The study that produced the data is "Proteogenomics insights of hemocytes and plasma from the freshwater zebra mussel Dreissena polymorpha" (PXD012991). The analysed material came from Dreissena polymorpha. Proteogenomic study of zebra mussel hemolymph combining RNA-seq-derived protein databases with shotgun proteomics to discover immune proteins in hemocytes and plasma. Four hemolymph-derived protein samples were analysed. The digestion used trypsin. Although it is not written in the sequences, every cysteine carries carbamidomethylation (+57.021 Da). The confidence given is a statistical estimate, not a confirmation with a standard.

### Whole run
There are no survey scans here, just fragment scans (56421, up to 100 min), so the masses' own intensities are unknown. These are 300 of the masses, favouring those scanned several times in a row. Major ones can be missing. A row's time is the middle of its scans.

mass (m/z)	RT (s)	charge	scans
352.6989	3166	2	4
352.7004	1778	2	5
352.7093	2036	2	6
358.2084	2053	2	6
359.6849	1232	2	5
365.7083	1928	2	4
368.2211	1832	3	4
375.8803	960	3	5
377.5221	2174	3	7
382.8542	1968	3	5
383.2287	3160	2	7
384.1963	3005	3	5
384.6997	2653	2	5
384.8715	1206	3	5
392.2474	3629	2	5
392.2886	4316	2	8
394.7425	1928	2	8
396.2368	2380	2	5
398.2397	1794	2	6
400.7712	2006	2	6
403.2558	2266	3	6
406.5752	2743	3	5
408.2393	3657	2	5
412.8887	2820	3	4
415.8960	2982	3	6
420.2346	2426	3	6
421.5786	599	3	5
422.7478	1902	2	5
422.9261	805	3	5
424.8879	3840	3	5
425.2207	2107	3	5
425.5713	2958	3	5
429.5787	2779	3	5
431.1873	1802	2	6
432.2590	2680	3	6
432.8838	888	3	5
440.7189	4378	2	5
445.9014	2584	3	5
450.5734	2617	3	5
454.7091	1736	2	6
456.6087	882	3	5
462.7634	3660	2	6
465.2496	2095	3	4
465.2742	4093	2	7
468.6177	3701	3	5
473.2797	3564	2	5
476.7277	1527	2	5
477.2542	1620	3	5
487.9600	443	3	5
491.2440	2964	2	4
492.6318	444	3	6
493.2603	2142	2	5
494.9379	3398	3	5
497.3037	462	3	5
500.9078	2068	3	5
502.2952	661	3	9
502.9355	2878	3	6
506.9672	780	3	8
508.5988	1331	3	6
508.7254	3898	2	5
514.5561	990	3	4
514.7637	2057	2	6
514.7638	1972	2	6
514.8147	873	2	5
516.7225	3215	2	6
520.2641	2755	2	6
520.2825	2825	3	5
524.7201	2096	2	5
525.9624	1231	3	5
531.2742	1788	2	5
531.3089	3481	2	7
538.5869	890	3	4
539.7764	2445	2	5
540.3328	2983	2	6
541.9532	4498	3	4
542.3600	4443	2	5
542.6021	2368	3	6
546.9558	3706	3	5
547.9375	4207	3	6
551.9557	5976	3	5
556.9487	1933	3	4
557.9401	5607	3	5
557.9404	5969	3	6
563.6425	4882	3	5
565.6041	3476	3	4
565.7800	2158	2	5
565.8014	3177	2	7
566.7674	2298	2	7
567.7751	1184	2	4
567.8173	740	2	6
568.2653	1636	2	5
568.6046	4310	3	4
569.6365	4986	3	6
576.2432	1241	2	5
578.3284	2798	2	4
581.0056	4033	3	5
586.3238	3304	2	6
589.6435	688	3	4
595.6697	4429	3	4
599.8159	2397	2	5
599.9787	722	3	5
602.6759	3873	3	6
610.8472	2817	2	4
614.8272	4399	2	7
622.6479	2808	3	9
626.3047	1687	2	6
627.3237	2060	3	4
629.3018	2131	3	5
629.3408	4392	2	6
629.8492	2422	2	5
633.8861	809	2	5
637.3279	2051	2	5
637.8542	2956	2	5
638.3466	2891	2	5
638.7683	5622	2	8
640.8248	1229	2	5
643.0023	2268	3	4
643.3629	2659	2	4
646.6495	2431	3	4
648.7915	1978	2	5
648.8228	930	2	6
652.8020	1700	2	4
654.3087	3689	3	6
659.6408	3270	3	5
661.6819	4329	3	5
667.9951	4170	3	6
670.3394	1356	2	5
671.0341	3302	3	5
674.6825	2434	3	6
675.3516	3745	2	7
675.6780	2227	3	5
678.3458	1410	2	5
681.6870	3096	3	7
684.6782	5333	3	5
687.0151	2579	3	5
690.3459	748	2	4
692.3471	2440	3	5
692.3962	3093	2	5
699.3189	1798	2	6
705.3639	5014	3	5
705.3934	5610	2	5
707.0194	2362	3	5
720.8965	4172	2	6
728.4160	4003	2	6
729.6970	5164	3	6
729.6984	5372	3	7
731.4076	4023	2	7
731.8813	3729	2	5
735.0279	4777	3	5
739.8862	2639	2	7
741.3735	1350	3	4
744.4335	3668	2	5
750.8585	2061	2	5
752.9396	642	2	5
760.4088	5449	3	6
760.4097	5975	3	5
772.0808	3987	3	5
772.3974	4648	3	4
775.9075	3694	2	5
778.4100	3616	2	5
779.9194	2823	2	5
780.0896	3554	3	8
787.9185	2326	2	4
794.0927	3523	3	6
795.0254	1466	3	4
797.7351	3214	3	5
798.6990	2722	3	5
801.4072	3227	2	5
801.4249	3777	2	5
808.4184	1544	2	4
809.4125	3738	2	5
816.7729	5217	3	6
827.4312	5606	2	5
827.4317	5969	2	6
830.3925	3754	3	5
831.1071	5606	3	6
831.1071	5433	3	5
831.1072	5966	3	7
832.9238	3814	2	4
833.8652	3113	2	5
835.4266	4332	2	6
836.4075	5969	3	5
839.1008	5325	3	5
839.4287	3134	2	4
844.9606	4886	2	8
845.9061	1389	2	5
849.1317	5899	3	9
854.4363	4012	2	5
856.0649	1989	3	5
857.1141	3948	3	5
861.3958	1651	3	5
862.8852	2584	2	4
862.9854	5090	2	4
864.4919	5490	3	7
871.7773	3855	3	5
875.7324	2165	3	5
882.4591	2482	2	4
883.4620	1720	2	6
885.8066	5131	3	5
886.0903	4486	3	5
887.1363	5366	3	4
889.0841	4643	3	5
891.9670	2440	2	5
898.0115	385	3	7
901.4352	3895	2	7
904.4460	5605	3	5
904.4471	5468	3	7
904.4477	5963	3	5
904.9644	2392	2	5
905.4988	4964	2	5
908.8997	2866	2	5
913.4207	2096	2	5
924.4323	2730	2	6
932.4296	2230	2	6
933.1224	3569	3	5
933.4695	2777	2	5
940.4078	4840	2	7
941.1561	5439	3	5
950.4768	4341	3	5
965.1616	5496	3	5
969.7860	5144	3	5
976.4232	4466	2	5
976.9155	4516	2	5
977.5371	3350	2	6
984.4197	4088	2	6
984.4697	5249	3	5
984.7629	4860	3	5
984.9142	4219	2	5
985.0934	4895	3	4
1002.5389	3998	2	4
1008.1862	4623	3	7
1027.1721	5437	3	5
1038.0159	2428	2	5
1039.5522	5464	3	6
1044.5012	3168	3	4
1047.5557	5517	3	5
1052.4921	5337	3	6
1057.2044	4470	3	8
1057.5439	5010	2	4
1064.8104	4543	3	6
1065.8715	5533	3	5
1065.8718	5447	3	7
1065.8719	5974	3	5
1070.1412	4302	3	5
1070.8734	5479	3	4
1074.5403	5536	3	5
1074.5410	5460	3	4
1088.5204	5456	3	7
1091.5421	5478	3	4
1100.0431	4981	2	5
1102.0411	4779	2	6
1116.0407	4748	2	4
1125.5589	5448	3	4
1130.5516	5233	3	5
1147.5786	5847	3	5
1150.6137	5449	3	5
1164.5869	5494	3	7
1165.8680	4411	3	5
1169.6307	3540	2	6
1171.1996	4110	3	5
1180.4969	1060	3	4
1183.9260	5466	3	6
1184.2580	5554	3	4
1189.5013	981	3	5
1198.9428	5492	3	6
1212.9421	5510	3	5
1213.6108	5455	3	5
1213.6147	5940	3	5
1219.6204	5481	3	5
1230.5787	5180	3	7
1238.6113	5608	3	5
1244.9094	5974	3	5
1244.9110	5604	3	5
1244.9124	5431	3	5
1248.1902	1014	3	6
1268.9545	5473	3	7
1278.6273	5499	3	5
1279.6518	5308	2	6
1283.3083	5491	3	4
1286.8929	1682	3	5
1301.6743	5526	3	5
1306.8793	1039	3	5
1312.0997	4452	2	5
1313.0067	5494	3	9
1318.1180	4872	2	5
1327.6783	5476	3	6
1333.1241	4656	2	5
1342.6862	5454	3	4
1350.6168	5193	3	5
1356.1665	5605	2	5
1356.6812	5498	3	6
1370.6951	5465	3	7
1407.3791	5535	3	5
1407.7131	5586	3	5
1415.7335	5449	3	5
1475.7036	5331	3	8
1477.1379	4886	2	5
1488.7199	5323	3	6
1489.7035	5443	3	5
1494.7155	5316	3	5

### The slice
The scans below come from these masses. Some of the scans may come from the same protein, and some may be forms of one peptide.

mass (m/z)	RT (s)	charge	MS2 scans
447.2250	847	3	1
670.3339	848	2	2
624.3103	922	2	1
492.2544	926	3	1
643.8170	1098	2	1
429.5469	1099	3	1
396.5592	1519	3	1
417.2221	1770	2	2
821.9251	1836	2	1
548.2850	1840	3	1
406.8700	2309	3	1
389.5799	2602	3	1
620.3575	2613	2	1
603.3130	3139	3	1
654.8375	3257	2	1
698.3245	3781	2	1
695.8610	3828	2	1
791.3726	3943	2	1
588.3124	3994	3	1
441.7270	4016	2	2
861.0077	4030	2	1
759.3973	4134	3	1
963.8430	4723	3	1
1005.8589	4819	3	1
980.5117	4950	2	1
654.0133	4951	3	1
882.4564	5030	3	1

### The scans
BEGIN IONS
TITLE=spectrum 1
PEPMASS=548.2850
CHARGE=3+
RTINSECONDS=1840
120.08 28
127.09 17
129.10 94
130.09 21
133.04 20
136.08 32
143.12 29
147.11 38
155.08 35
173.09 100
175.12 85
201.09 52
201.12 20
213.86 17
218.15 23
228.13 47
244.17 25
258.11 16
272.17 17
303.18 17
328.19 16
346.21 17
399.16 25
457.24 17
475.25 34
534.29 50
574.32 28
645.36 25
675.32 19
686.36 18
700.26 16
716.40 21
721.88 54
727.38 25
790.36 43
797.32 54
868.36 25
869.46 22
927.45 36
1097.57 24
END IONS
Likeliest peptide: AEAARIEGEAAVEQAK
Match probability: 99%
Lower-ranked matches: n/a
Assignments:
129.10 → y1-H2O+
130.09 → y1-NH3+
147.11 → y1+
173.09 → a2+
201.09 → b2+
201.12 → y2-NH3+
218.15 → y2+
258.11 → internal GEA
328.19 → y3-H2O+
346.21 → y3+
457.24 → y4-H2O+
475.25 → y4+
574.32 → y5+
645.36 → y6+
686.36 → y13++
716.40 → y7+
721.88 → y14++
927.45 → b9+

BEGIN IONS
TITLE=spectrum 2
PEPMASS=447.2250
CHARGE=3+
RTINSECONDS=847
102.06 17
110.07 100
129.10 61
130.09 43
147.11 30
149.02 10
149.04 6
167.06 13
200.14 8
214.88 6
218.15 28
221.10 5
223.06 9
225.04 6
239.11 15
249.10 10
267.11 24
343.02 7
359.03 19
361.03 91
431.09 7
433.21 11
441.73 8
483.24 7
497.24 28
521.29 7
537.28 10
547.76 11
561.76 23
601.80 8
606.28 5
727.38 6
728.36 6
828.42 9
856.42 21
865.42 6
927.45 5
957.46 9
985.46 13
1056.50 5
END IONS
Likeliest peptide: HEAERLEQEAK
Match probability: 99%
Lower-ranked matches: n/a
Assignments:
102.06 → Imm-E
110.07 → Imm-H
129.10 → y1-H2O+
130.09 → y1-NH3+
147.11 → y1+
200.14 → y2-H2O+
218.15 → y2+
239.11 → a2+
249.10 → b2-H2O+
267.11 → b2+
433.21 → b7++
497.24 → b8++
537.28 → y9++
561.76 → b9++
601.80 → y10++
865.42 → b7+

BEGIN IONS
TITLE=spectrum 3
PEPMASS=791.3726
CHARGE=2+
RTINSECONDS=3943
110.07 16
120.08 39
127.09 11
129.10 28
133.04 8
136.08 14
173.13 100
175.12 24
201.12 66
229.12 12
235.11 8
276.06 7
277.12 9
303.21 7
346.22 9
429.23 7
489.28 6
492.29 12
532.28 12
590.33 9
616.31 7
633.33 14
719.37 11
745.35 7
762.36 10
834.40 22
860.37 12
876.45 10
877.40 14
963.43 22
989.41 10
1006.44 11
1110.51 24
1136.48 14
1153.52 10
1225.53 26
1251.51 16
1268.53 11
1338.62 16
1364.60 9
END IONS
Likeliest peptide: SILDFEDETGEK(carb)R
Match probability: 85%
Lower-ranked matches: something unlisted (15%)
Assignments:
120.08 → Imm-F
173.13 → a2+
175.12 → y1+
201.12 → b2+
229.12 → internal LD
277.12 → internal FE
346.22 → y2+
429.23 → b4+
489.28 → internal ILDF
532.28 → y4+
616.31 → y5-NH3+
633.33 → y5+
745.35 → y6-NH3+
762.36 → y6+
860.37 → y7-NH3+
877.40 → y7+
989.41 → y8-NH3+
1006.44 → y8+
1136.48 → y9-NH3+
1153.52 → y9+
1251.51 → y10-NH3+
1268.53 → y10+
1364.60 → y11-NH3+

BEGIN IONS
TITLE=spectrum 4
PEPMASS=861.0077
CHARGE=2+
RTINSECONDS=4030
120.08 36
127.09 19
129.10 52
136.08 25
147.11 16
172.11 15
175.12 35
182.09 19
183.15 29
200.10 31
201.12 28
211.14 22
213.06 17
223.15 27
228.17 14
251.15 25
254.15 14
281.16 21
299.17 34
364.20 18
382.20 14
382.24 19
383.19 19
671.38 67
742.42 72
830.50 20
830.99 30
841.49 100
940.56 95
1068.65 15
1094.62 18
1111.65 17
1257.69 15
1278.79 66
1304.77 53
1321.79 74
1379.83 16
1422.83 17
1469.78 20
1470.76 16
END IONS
Likeliest peptide: QAVTPLK(carb)VVAPNTALR
Match probability: 90%
Lower-ranked matches: n/a
Assignments:
172.11 → a2+
175.12 → y1+
182.09 → b2-H2O+
183.15 → internal PL-CO
200.10 → b2+
201.12 → internal VT
211.14 → internal PL
281.16 → b3-H2O+
299.17 → b3+
382.24 → internal PLK(carb)
383.19 → b4-NH3+
671.38 → y6+
742.42 → y7+
841.49 → y8+
940.56 → y9+
1111.65 → y10+
1304.77 → y12-NH3+
1321.79 → y12+
1422.83 → y13+

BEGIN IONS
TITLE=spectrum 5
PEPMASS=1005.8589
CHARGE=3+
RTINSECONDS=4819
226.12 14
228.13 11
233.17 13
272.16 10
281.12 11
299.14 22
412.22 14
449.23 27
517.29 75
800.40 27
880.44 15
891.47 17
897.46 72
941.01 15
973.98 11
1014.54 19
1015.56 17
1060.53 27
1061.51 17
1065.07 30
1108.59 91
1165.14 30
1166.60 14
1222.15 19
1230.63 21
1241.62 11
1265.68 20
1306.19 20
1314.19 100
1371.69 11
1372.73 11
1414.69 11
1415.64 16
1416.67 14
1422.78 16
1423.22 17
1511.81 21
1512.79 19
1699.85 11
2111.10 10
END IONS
Likeliest peptide: AVTDPSNLSTFVNRPALGIYPPADWVGR with an M+2 precursor
Match probability: 99%
Lower-ranked matches: n/a
Assignments:
228.13 → internal NL
272.16 → b3+
281.12 → internal PSN-H2O
299.14 → internal PSN
412.22 → internal PSNL
449.23 → y8++
517.29 → y4+
800.40 → y7+
880.44 → y8-NH3+
891.47 → y16++
897.46 → y8+
941.01 → y17++
1014.54 → y18++
1060.53 → y9+
1065.07 → y19++
1108.59 → y20++
1165.14 → y21++
1222.15 → y22++
1230.63 → y11+
1265.68 → y23++
1314.19 → y24++
1371.69 → y25++
1511.81 → y14+
2111.10 → y19-H2O+

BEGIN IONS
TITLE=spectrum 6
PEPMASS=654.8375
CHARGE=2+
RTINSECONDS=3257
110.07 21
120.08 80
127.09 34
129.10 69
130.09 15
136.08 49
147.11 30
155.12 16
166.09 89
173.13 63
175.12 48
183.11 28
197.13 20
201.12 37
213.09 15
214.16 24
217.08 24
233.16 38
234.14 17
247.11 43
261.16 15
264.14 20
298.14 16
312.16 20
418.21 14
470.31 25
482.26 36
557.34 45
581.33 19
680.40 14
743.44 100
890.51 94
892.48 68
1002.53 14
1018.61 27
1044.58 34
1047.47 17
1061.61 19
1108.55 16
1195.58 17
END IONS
Likeliest peptide: LSDTPDVVTFSK
Match probability: 99%
Lower-ranked matches: n/a
Assignments:
120.08 → Imm-F
129.10 → y1-H2O+
130.09 → y1-NH3+
147.11 → y1+
173.13 → a2+
183.11 → b2-H2O+
201.12 → b2+
234.14 → y2+
298.14 → b3-H2O+
312.16 → internal PDV
482.26 → y4+
581.33 → y5+
680.40 → y6+
892.48 → y8+
1108.55 → y10+
1195.58 → y11+

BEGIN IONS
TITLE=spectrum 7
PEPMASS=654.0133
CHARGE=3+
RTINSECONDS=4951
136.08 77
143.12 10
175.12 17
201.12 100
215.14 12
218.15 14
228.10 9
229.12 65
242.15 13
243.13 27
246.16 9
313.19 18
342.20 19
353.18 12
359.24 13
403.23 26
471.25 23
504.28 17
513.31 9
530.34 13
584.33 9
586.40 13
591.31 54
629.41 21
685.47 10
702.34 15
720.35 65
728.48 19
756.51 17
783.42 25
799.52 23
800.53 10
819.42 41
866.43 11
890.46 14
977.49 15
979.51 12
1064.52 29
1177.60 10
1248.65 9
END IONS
Likeliest peptide: DLLELQALSSAVESTGQAK
Match probability: 99%
Lower-ranked matches: n/a
Assignments:
201.12 → a2+
215.14 → internal LE-CO
218.15 → y2+
229.12 → b2+
242.15 → internal LQ
243.13 → internal LE
313.19 → internal LQA
342.20 → b3+
403.23 → y4+
471.25 → b4+
504.28 → y5+
584.33 → b5+
591.31 → y6+
702.34 → y7-H2O+
720.35 → y7+
783.42 → b7+
819.42 → y8+
890.46 → y9+
977.49 → y10+
1064.52 → y11+
1177.60 → y12+
1248.65 → y13+

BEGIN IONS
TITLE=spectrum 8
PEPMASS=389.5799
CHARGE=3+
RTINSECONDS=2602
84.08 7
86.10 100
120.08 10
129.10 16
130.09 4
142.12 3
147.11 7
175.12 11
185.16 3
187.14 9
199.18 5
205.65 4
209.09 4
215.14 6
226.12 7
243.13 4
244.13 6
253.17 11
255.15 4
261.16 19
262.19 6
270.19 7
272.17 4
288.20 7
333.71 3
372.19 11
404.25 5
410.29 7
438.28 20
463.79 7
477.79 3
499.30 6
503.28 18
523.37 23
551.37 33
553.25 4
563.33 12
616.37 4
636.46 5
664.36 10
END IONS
Likeliest peptide: LRPALILENK
Match probability: 99%
Lower-ranked matches: n/a
Assignments:
84.08 → Imm-K-NH3
86.10 → Imm-L/I
129.10 → y1-H2O+
130.09 → y1-NH3+
147.11 → y1+
175.12 → b3-H2O++
215.14 → internal LE-CO
243.13 → internal LE
244.13 → y2-NH3+
253.17 → b2-NH3+
261.16 → y2+
270.19 → b2+
372.19 → y3-H2O+
410.29 → a4+
438.28 → b4+
503.28 → y4+
523.37 → a5+
551.37 → b5+
616.37 → y5+

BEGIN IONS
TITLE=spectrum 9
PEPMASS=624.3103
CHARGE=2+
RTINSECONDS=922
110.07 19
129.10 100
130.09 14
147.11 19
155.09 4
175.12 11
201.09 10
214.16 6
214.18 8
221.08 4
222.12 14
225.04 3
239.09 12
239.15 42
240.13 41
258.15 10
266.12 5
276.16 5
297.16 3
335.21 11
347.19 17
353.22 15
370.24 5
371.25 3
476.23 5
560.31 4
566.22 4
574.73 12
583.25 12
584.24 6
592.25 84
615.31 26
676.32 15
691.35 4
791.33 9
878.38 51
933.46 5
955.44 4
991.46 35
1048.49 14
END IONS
Likeliest peptide: QKISDEAEAEK
Match probability: 99%
Lower-ranked matches: n/a
Assignments:
129.10 → y1-H2O+
130.09 → y1-NH3+
147.11 → y1+
201.09 → internal EA
239.15 → b2-H2O+
240.13 → b2-NH3+
258.15 → y2-H2O+
276.16 → y2+
347.19 → y3+
353.22 → b3-NH3+
370.24 → b3+
476.23 → y4+
615.31 → precursor-H2O++
676.32 → y6+
791.33 → y7+
878.38 → y8+
955.44 → b9-NH3+
991.46 → y9+

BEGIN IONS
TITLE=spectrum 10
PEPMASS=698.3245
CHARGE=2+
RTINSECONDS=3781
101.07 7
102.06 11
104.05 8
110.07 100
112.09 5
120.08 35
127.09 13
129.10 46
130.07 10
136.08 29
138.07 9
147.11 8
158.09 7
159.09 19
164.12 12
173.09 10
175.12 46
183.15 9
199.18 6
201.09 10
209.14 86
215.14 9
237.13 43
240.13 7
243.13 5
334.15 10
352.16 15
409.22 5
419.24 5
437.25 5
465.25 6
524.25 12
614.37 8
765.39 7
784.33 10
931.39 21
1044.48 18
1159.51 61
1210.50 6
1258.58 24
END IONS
Likeliest peptide: HVDIFMESFDR
Match probability: 99%
Lower-ranked matches: n/a
Assignments:
102.06 → Imm-E
104.05 → Imm-M
110.07 → Imm-H
112.09 → Imm-R-NH3
120.08 → Imm-F
158.09 → y1-NH3+
175.12 → y1+
209.14 → a2+
237.13 → b2+
334.15 → b3-H2O+
352.16 → b3+
437.25 → a4+
465.25 → b4+
524.25 → y4+
784.33 → y6+
931.39 → y7+
1044.48 → y8+
1159.51 → y9+
1258.58 → y10+

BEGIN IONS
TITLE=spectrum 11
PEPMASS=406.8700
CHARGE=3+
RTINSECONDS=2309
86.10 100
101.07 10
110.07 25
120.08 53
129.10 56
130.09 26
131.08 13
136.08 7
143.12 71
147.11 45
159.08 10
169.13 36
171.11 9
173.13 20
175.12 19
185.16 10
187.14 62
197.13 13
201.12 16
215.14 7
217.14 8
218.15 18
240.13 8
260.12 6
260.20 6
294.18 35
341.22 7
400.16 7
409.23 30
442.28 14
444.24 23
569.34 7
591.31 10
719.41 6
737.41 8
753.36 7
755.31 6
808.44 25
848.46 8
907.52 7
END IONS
Likeliest peptide: GLGTHCAIDFK
Match probability: 75%
Lower-ranked matches: something unlisted (25%)
Assignments:
86.10 → Imm-L/I
110.07 → Imm-H
120.08 → Imm-F
129.10 → y1-H2O+
130.09 → y1-NH3+
131.08 → internal GT-CO
143.12 → a2+
147.11 → y1+
159.08 → internal GT
171.11 → b2+
294.18 → y2+
753.36 → y6+

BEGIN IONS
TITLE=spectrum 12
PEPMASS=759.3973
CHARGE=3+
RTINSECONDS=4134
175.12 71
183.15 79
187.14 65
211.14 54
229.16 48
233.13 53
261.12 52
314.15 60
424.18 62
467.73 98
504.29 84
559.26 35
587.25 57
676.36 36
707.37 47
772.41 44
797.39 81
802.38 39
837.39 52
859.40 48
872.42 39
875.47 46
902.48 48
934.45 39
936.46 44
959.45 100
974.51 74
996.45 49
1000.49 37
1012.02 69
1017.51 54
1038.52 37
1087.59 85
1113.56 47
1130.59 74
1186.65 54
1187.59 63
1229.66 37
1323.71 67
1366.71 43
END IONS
Likeliest peptide: IPPYYYIHVLDQNK(carb)NVTR
Match probability: 30%
Lower-ranked matches: something unlisted (70%)
Assignments:
175.12 → y1+
183.15 → a2+
211.14 → b2+
424.18 → internal PYY
587.25 → internal PYYY
797.39 → b6+
837.39 → internal PYYYIH
902.48 → y7+
1000.49 → y8-NH3+
1017.51 → y8+
1113.56 → y9-NH3+
1130.59 → y9+
1229.66 → y10+
1366.71 → y11+

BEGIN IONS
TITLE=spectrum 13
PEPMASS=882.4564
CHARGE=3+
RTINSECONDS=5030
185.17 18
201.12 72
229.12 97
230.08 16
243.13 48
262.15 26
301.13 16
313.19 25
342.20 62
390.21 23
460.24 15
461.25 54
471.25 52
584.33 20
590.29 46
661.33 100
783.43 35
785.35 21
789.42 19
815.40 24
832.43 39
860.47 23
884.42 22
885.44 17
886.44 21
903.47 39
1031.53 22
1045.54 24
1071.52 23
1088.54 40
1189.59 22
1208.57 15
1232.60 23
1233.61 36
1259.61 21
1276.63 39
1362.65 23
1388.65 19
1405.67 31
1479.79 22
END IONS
Against scan 7, this peptide measures about 685.33 Da heavier. Shared peaks include scan 7's b2+, b3+, b4+, b5+ and b7+. Moved by the same mass: scan 7's y2+ to 903.47 (y8+ here), y4+ to 1088.54 (y10+ here), y5+ to 1189.59 (y11+ here), y6+ to 1276.63 (y12+ here), y7+ to 1405.67 (y13+ here).
Likeliest peptide: DLLELQALSSAVESTGQAK(carb)AEAQSR
Match probability: 90%
Lower-ranked matches: n/a
Assignments:
201.12 → a2+
229.12 → b2+
243.13 → internal LE
262.15 → y2+
313.19 → internal LQA
342.20 → b3+
390.21 → y3+
461.25 → y4+
471.25 → b4+
584.33 → b5+
590.29 → y5+
661.33 → y6+
783.43 → b7+
815.40 → y7-NH3+
832.43 → y7+
886.44 → y8-NH3+
903.47 → y8+
1031.53 → y9+
1071.52 → y10-NH3+
1088.54 → y10+
1189.59 → y11+
1276.63 → y12+
1388.65 → y13-NH3+
1405.67 → y13+

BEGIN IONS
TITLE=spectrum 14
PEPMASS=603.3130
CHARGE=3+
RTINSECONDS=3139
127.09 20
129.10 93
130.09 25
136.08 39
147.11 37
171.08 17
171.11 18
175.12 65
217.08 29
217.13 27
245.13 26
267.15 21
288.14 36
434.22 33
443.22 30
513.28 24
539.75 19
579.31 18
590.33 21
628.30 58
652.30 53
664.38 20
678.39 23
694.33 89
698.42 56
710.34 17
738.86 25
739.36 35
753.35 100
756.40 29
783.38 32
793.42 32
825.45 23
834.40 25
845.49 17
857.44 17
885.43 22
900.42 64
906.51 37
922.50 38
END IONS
Likeliest peptide: LRSILDFEDETGEKR
Match probability: 90%
Lower-ranked matches: n/a
Assignments:
127.09 → b2-NH3++
175.12 → y1+
590.33 → y5+
698.42 → b6+
753.35 → b13++
834.40 → y7+
845.49 → b7+

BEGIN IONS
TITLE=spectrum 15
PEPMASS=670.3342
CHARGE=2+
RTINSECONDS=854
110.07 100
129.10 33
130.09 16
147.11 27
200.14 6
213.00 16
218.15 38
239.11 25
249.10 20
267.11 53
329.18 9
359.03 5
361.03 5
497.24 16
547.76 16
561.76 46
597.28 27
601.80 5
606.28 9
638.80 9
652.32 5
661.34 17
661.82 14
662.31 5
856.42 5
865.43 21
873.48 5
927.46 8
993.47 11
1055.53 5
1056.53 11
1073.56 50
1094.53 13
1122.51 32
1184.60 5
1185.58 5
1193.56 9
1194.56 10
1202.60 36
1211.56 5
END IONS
Same neutral mass as scan 2, at another charge and at about the same time. The peaks in common include that scan's b2+, b8++, b9++, y1+, y2+ and y10++.
Likeliest peptide: HEAERLEQEAK
Match probability: 99%
Lower-ranked matches: n/a
Assignments:
110.07 → Imm-H
129.10 → y1-H2O+
130.09 → y1-NH3+
147.11 → y1+
200.14 → y2-H2O+
218.15 → y2+
239.11 → a2+
249.10 → b2-H2O+
267.11 → b2+
329.18 → y3-H2O+
497.24 → b8++
561.76 → b9++
597.28 → b10++
601.80 → y10++
661.34 → precursor-H2O++
661.82 → precursor-NH3++
873.48 → y7+
993.47 → b8+
1056.53 → y9-NH3+
1073.56 → y9+
1094.53 → a9+
1122.51 → b9+
1184.60 → y10-H2O+
1185.58 → y10-NH3+
1193.56 → b10+
1194.56 → b10+ iso1
1202.60 → y10+

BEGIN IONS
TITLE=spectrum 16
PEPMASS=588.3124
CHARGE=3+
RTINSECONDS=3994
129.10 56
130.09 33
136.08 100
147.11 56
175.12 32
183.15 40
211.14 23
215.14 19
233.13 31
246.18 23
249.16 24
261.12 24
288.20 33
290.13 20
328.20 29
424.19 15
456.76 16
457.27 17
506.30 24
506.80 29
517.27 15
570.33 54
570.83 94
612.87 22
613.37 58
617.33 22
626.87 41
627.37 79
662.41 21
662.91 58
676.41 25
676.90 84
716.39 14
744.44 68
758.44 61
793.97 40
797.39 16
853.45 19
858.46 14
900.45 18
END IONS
Likeliest peptide: IPPYYYIHVLDQNK
Match probability: 90%
Lower-ranked matches: n/a
Assignments:
129.10 → y1-H2O+
130.09 → y1-NH3+
136.08 → Imm-Y
147.11 → y1+
183.15 → a2+
211.14 → b2+
424.19 → internal PYY
617.33 → y5+
716.39 → y6+
797.39 → b6+
853.45 → y7+

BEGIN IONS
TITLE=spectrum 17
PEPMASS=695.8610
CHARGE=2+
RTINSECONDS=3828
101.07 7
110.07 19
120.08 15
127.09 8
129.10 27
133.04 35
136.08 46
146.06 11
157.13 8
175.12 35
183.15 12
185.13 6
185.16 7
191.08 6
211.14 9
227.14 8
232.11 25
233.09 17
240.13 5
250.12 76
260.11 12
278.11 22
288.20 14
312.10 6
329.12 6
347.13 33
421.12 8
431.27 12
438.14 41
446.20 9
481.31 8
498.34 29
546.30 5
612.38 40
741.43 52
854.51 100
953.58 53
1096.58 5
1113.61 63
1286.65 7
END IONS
Likeliest peptide: NYCVIENPIIR
Match probability: 99%
Lower-ranked matches: n/a
Assignments:
133.04 → Imm-C(cam)
136.08 → Imm-Y
175.12 → y1+
183.15 → internal PI-CO
211.14 → internal PI
250.12 → a2+
260.11 → b2-H2O+
278.11 → b2+
288.20 → y2+
421.12 → b3-NH3+
438.14 → b3+
481.31 → y4-NH3+
498.34 → y4+
612.38 → y5+
741.43 → y6+
854.51 → y7+
953.58 → y8+
1096.58 → y9-NH3+
1113.61 → y9+

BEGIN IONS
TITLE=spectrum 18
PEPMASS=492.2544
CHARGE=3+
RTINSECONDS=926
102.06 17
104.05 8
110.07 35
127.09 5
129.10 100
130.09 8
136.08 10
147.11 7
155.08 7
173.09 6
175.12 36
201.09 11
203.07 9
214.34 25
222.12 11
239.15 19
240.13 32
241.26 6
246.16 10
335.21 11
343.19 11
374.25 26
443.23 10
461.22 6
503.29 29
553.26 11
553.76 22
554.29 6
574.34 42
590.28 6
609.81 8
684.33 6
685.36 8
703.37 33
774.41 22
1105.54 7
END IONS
Relative to scan 9, this peptide measures about 227.14 Da heavier. Moved by the same mass: that scan's y1+ to 374.25 (y3+ here), y2+ to 503.29 (y4+ here), y3+ to 574.34 (y5+ here), y4+ to 703.37 (y6+ here).
Likeliest peptide: QKISDEAEAEKAR
Match probability: 99%
Lower-ranked matches: n/a
Assignments:
102.06 → Imm-E
173.09 → internal EA-CO
175.12 → y1+
201.09 → internal EA
203.07 → internal SD
239.15 → b2-H2O+
240.13 → b2-NH3+
246.16 → y2+
343.19 → y6-H2O++
374.25 → y3+
443.23 → y8-H2O++
503.29 → y4+
553.26 → y10++
554.29 → b5-H2O+
574.34 → y5+
609.81 → y11++
685.36 → y6-H2O+
703.37 → y6+
774.41 → y7+

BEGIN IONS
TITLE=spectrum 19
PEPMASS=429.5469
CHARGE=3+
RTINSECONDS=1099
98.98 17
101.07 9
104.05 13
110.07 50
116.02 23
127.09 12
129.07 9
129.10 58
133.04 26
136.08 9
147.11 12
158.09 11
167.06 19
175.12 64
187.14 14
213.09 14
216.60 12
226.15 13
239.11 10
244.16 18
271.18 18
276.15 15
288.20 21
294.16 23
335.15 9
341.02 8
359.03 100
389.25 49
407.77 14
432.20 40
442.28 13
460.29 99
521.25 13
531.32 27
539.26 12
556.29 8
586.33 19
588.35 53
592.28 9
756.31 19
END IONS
Likeliest peptide: GVHTGSCGAATLR
Match probability: 99%
Lower-ranked matches: n/a
Assignments:
101.07 → internal GA-CO
110.07 → Imm-H
129.07 → internal GA
129.10 → a2+
133.04 → Imm-C(cam)
158.09 → y1-NH3+
175.12 → y1+
239.11 → internal HT
271.18 → y2-NH3+
276.15 → b3-H2O+
288.20 → y2+
294.16 → b3+
389.25 → y3+
442.28 → y4-H2O+
460.29 → y4+
521.25 → b6-H2O+
531.32 → y5+
539.26 → b6+
588.35 → y6+
756.31 → b8+

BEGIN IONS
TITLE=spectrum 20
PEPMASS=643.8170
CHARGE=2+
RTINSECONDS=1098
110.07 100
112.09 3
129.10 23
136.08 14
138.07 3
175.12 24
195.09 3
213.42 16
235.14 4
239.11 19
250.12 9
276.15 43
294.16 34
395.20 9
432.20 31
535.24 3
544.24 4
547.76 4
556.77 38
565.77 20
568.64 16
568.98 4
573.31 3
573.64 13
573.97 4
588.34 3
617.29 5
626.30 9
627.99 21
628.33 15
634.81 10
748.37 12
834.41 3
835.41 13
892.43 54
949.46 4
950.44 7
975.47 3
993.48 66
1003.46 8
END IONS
Same neutral mass as scan 19, in a different charge state and at about the same time. Shared peaks include scan 19's b3+, y1+ and y6+.
Likeliest peptide: GVHTGSCGAATLR
Match probability: 99%
Lower-ranked matches: n/a
Assignments:
110.07 → Imm-H
112.09 → Imm-R-NH3
129.10 → a2+
175.12 → y1+
239.11 → internal HT
276.15 → b3-H2O+
294.16 → b3+
395.20 → b4+
547.76 → b12-H2O++
556.77 → b12++
565.77 → y11++
588.34 → y6+
634.81 → precursor-H2O++
748.37 → y7+
835.41 → y8+
892.43 → y9+
975.47 → y10-H2O+
993.48 → y10+

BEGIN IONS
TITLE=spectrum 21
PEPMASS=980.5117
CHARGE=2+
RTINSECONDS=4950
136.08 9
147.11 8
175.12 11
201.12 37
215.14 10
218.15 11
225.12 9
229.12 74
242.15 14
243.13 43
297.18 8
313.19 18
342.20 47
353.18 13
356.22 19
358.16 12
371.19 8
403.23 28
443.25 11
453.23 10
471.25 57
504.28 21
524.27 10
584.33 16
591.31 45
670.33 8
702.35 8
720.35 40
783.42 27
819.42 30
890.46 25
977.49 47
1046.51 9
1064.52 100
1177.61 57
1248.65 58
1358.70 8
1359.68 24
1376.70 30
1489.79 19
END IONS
Same neutral mass as scan 7, in a different charge state and at about the same time. Shared peaks include scan 7's y6+, y7+, y8+, y9+, y10+, y11+, y12+ and y13+.
Likeliest peptide: DLLELQALSSAVESTGQAK
Match probability: 99%
Lower-ranked matches: n/a
Assignments:
147.11 → y1+
201.12 → a2+
215.14 → internal LE-CO
218.15 → y2+
225.12 → internal LE-H2O
229.12 → b2+
242.15 → internal LQ
243.13 → internal LE
313.19 → internal LQA
342.20 → b3+
353.18 → internal ELQ-H2O
356.22 → internal LLE
371.19 → internal ELQ
403.23 → y4+
443.25 → a4+
453.23 → b4-H2O+
471.25 → b4+
504.28 → y5+
584.33 → b5+
591.31 → y6+
702.35 → y7-H2O+
720.35 → y7+
783.42 → b7+
819.42 → y8+
890.46 → y9+
977.49 → y10+
1046.51 → y11-H2O+
1064.52 → y11+
1177.61 → y12+
1248.65 → y13+
1358.70 → y14-H2O+
1359.68 → y14-NH3+
1376.70 → y14+
1489.79 → y15+

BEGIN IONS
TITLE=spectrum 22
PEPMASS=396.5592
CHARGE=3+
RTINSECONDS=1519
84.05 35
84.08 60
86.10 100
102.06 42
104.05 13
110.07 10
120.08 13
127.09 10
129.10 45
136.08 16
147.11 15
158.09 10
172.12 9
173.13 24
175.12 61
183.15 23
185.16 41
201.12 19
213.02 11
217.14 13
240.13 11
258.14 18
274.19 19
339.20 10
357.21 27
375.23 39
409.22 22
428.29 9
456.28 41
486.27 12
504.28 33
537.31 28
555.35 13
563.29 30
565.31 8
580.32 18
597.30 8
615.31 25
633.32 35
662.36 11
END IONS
Likeliest peptide: KEVVVEETVR
Match probability: 99%
Lower-ranked matches: n/a
Assignments:
84.05 → Imm-E-H2O
84.08 → Imm-K-NH3
102.06 → Imm-E
158.09 → y1-NH3+
175.12 → y1+
240.13 → b2-H2O+
258.14 → b2+
274.19 → y2+
339.20 → b3-H2O+
357.21 → b3+
375.23 → y3+
428.29 → a4+
456.28 → b4+
486.27 → y4-H2O+
504.28 → y4+
555.35 → b5+
615.31 → y5-H2O+
633.32 → y5+

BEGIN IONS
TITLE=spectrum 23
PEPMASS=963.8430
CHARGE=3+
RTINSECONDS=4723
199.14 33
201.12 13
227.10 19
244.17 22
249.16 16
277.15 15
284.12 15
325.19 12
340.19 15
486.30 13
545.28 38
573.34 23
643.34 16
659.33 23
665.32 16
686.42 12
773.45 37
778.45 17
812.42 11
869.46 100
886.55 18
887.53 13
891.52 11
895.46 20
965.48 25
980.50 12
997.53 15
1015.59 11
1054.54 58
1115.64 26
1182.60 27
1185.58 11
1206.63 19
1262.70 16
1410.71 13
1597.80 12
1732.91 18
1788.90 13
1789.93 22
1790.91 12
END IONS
Likeliest peptide: VVFGPELVM(ox)LGPDEQFTQLSISGGKPK
Match probability: 90%
Lower-ranked matches: n/a
Assignments:
199.14 → b2+
244.17 → y2+
284.12 → internal GPE
340.19 → internal PEL
486.30 → y5+
573.34 → y6+
686.42 → y7+
773.45 → y8+
886.55 → y9+
1115.64 → y11+
1262.70 → y12+
1788.90 → y17+

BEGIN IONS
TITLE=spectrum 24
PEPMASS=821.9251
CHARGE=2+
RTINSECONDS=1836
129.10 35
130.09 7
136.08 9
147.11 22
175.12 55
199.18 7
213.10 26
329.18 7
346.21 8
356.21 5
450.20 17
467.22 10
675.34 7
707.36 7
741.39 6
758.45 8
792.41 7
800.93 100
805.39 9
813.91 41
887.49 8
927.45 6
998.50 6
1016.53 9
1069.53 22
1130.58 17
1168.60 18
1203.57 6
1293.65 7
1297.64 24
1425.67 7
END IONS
Same neutral mass as scan 1, in a different charge state and at about the same time. Recurring here: scan 1's b9+, y1+ and y3+.
Likeliest peptide: AEAARIEGEAAVEQAK
Match probability: 99%
Lower-ranked matches: n/a
Assignments:
129.10 → y1-H2O+
130.09 → y1-NH3+
147.11 → y1+
329.18 → y3-NH3+
346.21 → y3+
741.39 → b7+
927.45 → b9+
998.50 → b10+
1069.53 → b11+
1168.60 → b12+
1297.64 → b13+
1425.67 → b14+

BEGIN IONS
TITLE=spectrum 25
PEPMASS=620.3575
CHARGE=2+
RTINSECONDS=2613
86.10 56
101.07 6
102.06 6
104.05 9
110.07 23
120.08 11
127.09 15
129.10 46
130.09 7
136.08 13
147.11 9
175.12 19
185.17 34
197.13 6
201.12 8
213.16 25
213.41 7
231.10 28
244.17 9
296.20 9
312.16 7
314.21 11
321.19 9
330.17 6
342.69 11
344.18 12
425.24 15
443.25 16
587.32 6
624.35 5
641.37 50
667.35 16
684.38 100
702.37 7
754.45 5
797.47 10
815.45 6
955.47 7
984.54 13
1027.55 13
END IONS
Likeliest peptide: IVTEIPGPK(carb)SR
Match probability: 90%
Lower-ranked matches: n/a
Assignments:
86.10 → Imm-L/I
102.06 → Imm-E
175.12 → y1+
185.17 → a2+
201.12 → internal VT
213.16 → b2+
231.10 → internal TE
296.20 → b3-H2O+
312.16 → internal VTE-H2O
314.21 → b3+
330.17 → internal VTE
342.69 → y6++
344.18 → internal TEI
425.24 → b4-H2O+
443.25 → b4+
587.32 → y5+
667.35 → y6-NH3+
684.38 → y6+
797.47 → y7+
1027.55 → y9+

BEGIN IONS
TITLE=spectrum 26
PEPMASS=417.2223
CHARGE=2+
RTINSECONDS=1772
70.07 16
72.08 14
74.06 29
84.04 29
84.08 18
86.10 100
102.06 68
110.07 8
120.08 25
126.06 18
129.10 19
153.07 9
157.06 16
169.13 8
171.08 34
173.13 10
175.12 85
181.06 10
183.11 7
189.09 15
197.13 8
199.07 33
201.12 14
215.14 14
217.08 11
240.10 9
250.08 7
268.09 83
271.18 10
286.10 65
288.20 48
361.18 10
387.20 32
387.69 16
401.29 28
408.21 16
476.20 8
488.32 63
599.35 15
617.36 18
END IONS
Likeliest peptide: ESESLIR
Match probability: 99%
Lower-ranked matches: n/a
Assignments:
84.04 → Imm-E-H2O
86.10 → Imm-L/I
102.06 → a1+
173.13 → internal SL-CO
175.12 → y1+
183.11 → internal SL-H2O
189.09 → a2+
199.07 → b2-H2O+
201.12 → internal SL
217.08 → b2+
271.18 → y2-NH3+
288.20 → y2+
401.29 → y3+
488.32 → y4+
599.35 → y5-H2O+
617.36 → y5+

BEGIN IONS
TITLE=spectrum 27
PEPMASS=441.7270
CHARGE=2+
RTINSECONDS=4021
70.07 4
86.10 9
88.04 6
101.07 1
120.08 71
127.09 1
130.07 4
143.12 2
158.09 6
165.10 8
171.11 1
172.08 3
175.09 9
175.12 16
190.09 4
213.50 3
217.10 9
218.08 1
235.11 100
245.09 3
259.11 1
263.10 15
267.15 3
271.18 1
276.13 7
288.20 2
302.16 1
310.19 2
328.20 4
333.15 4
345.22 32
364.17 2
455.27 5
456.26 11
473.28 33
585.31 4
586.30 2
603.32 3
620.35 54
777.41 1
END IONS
Likeliest peptide: DFFQGLR
Match probability: 90%
Lower-ranked matches: n/a
Assignments:
86.10 → Imm-L/I
88.04 → a1+
101.07 → Imm-Q
120.08 → Imm-F
143.12 → internal GL-CO
158.09 → y1-NH3+
171.11 → internal GL
175.12 → y1+
235.11 → a2+
245.09 → b2-H2O+
263.10 → b2+
271.18 → y2-NH3+
276.13 → internal FQ
288.20 → y2+
302.16 → y5-NH3++
328.20 → y3-NH3+
333.15 → internal FQG
345.22 → y3+
455.27 → y4-H2O+
456.26 → y4-NH3+
473.28 → y4+
603.32 → y5-NH3+
620.35 → y5+

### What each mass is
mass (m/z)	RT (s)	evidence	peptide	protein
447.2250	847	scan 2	HEAERLEQEAK	Major vault protein (A0A9D4MVN2)
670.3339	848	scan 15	HEAERLEQEAK	Major vault protein (A0A9D4MVN2)
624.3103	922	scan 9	QKISDEAEAEK	Major vault protein (A0A9D4MVN2)
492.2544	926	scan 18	QKISDEAEAEKAR	Major vault protein (A0A9D4MVN2)
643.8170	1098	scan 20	GVHTGSCGAATLR	(S)-3-amino-2-methylpropionate transaminase (A0A9D4RIS5)
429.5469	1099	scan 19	GVHTGSCGAATLR	(S)-3-amino-2-methylpropionate transaminase (A0A9D4RIS5)
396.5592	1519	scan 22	KEVVVEETVR	Major vault protein (A0A9D4MVN2)
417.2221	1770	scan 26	ESESLIR	Major vault protein (A0A9D4MVN2)
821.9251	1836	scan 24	AEAARIEGEAAVEQAK	Major vault protein (A0A9D4MVN2)
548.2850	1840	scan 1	AEAARIEGEAAVEQAK	Major vault protein (A0A9D4MVN2)
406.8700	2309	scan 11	GLGTHCAIDFK (uncertain)	(S)-3-amino-2-methylpropionate transaminase (A0A9D4RIS5), if the peptide is right
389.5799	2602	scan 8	LRPALILENK	(S)-3-amino-2-methylpropionate transaminase (A0A9D4RIS5)
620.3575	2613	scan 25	IVTEIPGPK(carb)SR	(S)-3-amino-2-methylpropionate transaminase (A0A9D4RIS5)
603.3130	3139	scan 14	LRSILDFEDETGEKR	Major vault protein (A0A9D4MVN2)
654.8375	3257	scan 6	LSDTPDVVTFSK	(S)-3-amino-2-methylpropionate transaminase (A0A9D4RIS5)
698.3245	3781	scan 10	HVDIFMESFDR	(S)-3-amino-2-methylpropionate transaminase (A0A9D4RIS5)
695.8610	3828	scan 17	NYCVIENPIIR	Major vault protein (A0A9D4MVN2)
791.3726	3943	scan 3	SILDFEDETGEK(carb)R	Major vault protein (A0A9D4MVN2)
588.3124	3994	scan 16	IPPYYYIHVLDQNK	Major vault protein (A0A9D4MVN2)
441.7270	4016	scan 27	DFFQGLR	(S)-3-amino-2-methylpropionate transaminase (A0A9D4RIS5)
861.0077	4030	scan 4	QAVTPLK(carb)VVAPNTALR	Major vault protein (A0A9D4MVN2)
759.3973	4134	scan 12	IPPYYYIHVLDQNK(carb)NVTR (only a guess)	Major vault protein (A0A9D4MVN2), if the peptide is right
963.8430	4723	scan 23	VVFGPELVM(ox)LGPDEQFTQLSISGGKPK	Major vault protein (A0A9D4MVN2)
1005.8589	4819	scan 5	AVTDPSNLSTFVNRPALGIYPPADWVGR with an M+2 precursor	(S)-3-amino-2-methylpropionate transaminase (A0A9D4RIS5)
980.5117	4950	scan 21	DLLELQALSSAVESTGQAK	Major vault protein (A0A9D4MVN2)
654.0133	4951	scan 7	DLLELQALSSAVESTGQAK	Major vault protein (A0A9D4MVN2)
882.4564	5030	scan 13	DLLELQALSSAVESTGQAK(carb)AEAQSR	Major vault protein (A0A9D4MVN2)

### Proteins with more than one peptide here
- Scans 1, 2, 3, 4, 7, 9, 13, 14, 15, 16, 17, 18, 21, 22, 23, 24 and 26: 14 peptides of Major vault protein (DPMN_006608, A0A9D4MVN2). These scans cover residues 8-28, 62-72, 112-142, 160-169, 480-506, 665-675, 681-693 and 695-735 of its 863 residues. Scan 12 may belong here too.
- Scans 5, 6, 8, 10, 19, 20, 25 and 27: 7 peptides of (S)-3-amino-2-methylpropionate transaminase (DPMN_032975, A0A9D4RIS5). These scans cover residues 44-54, 113-140, 305-311, 344-355 and 459-492 of its 499 residues. Scan 11 may belong here too.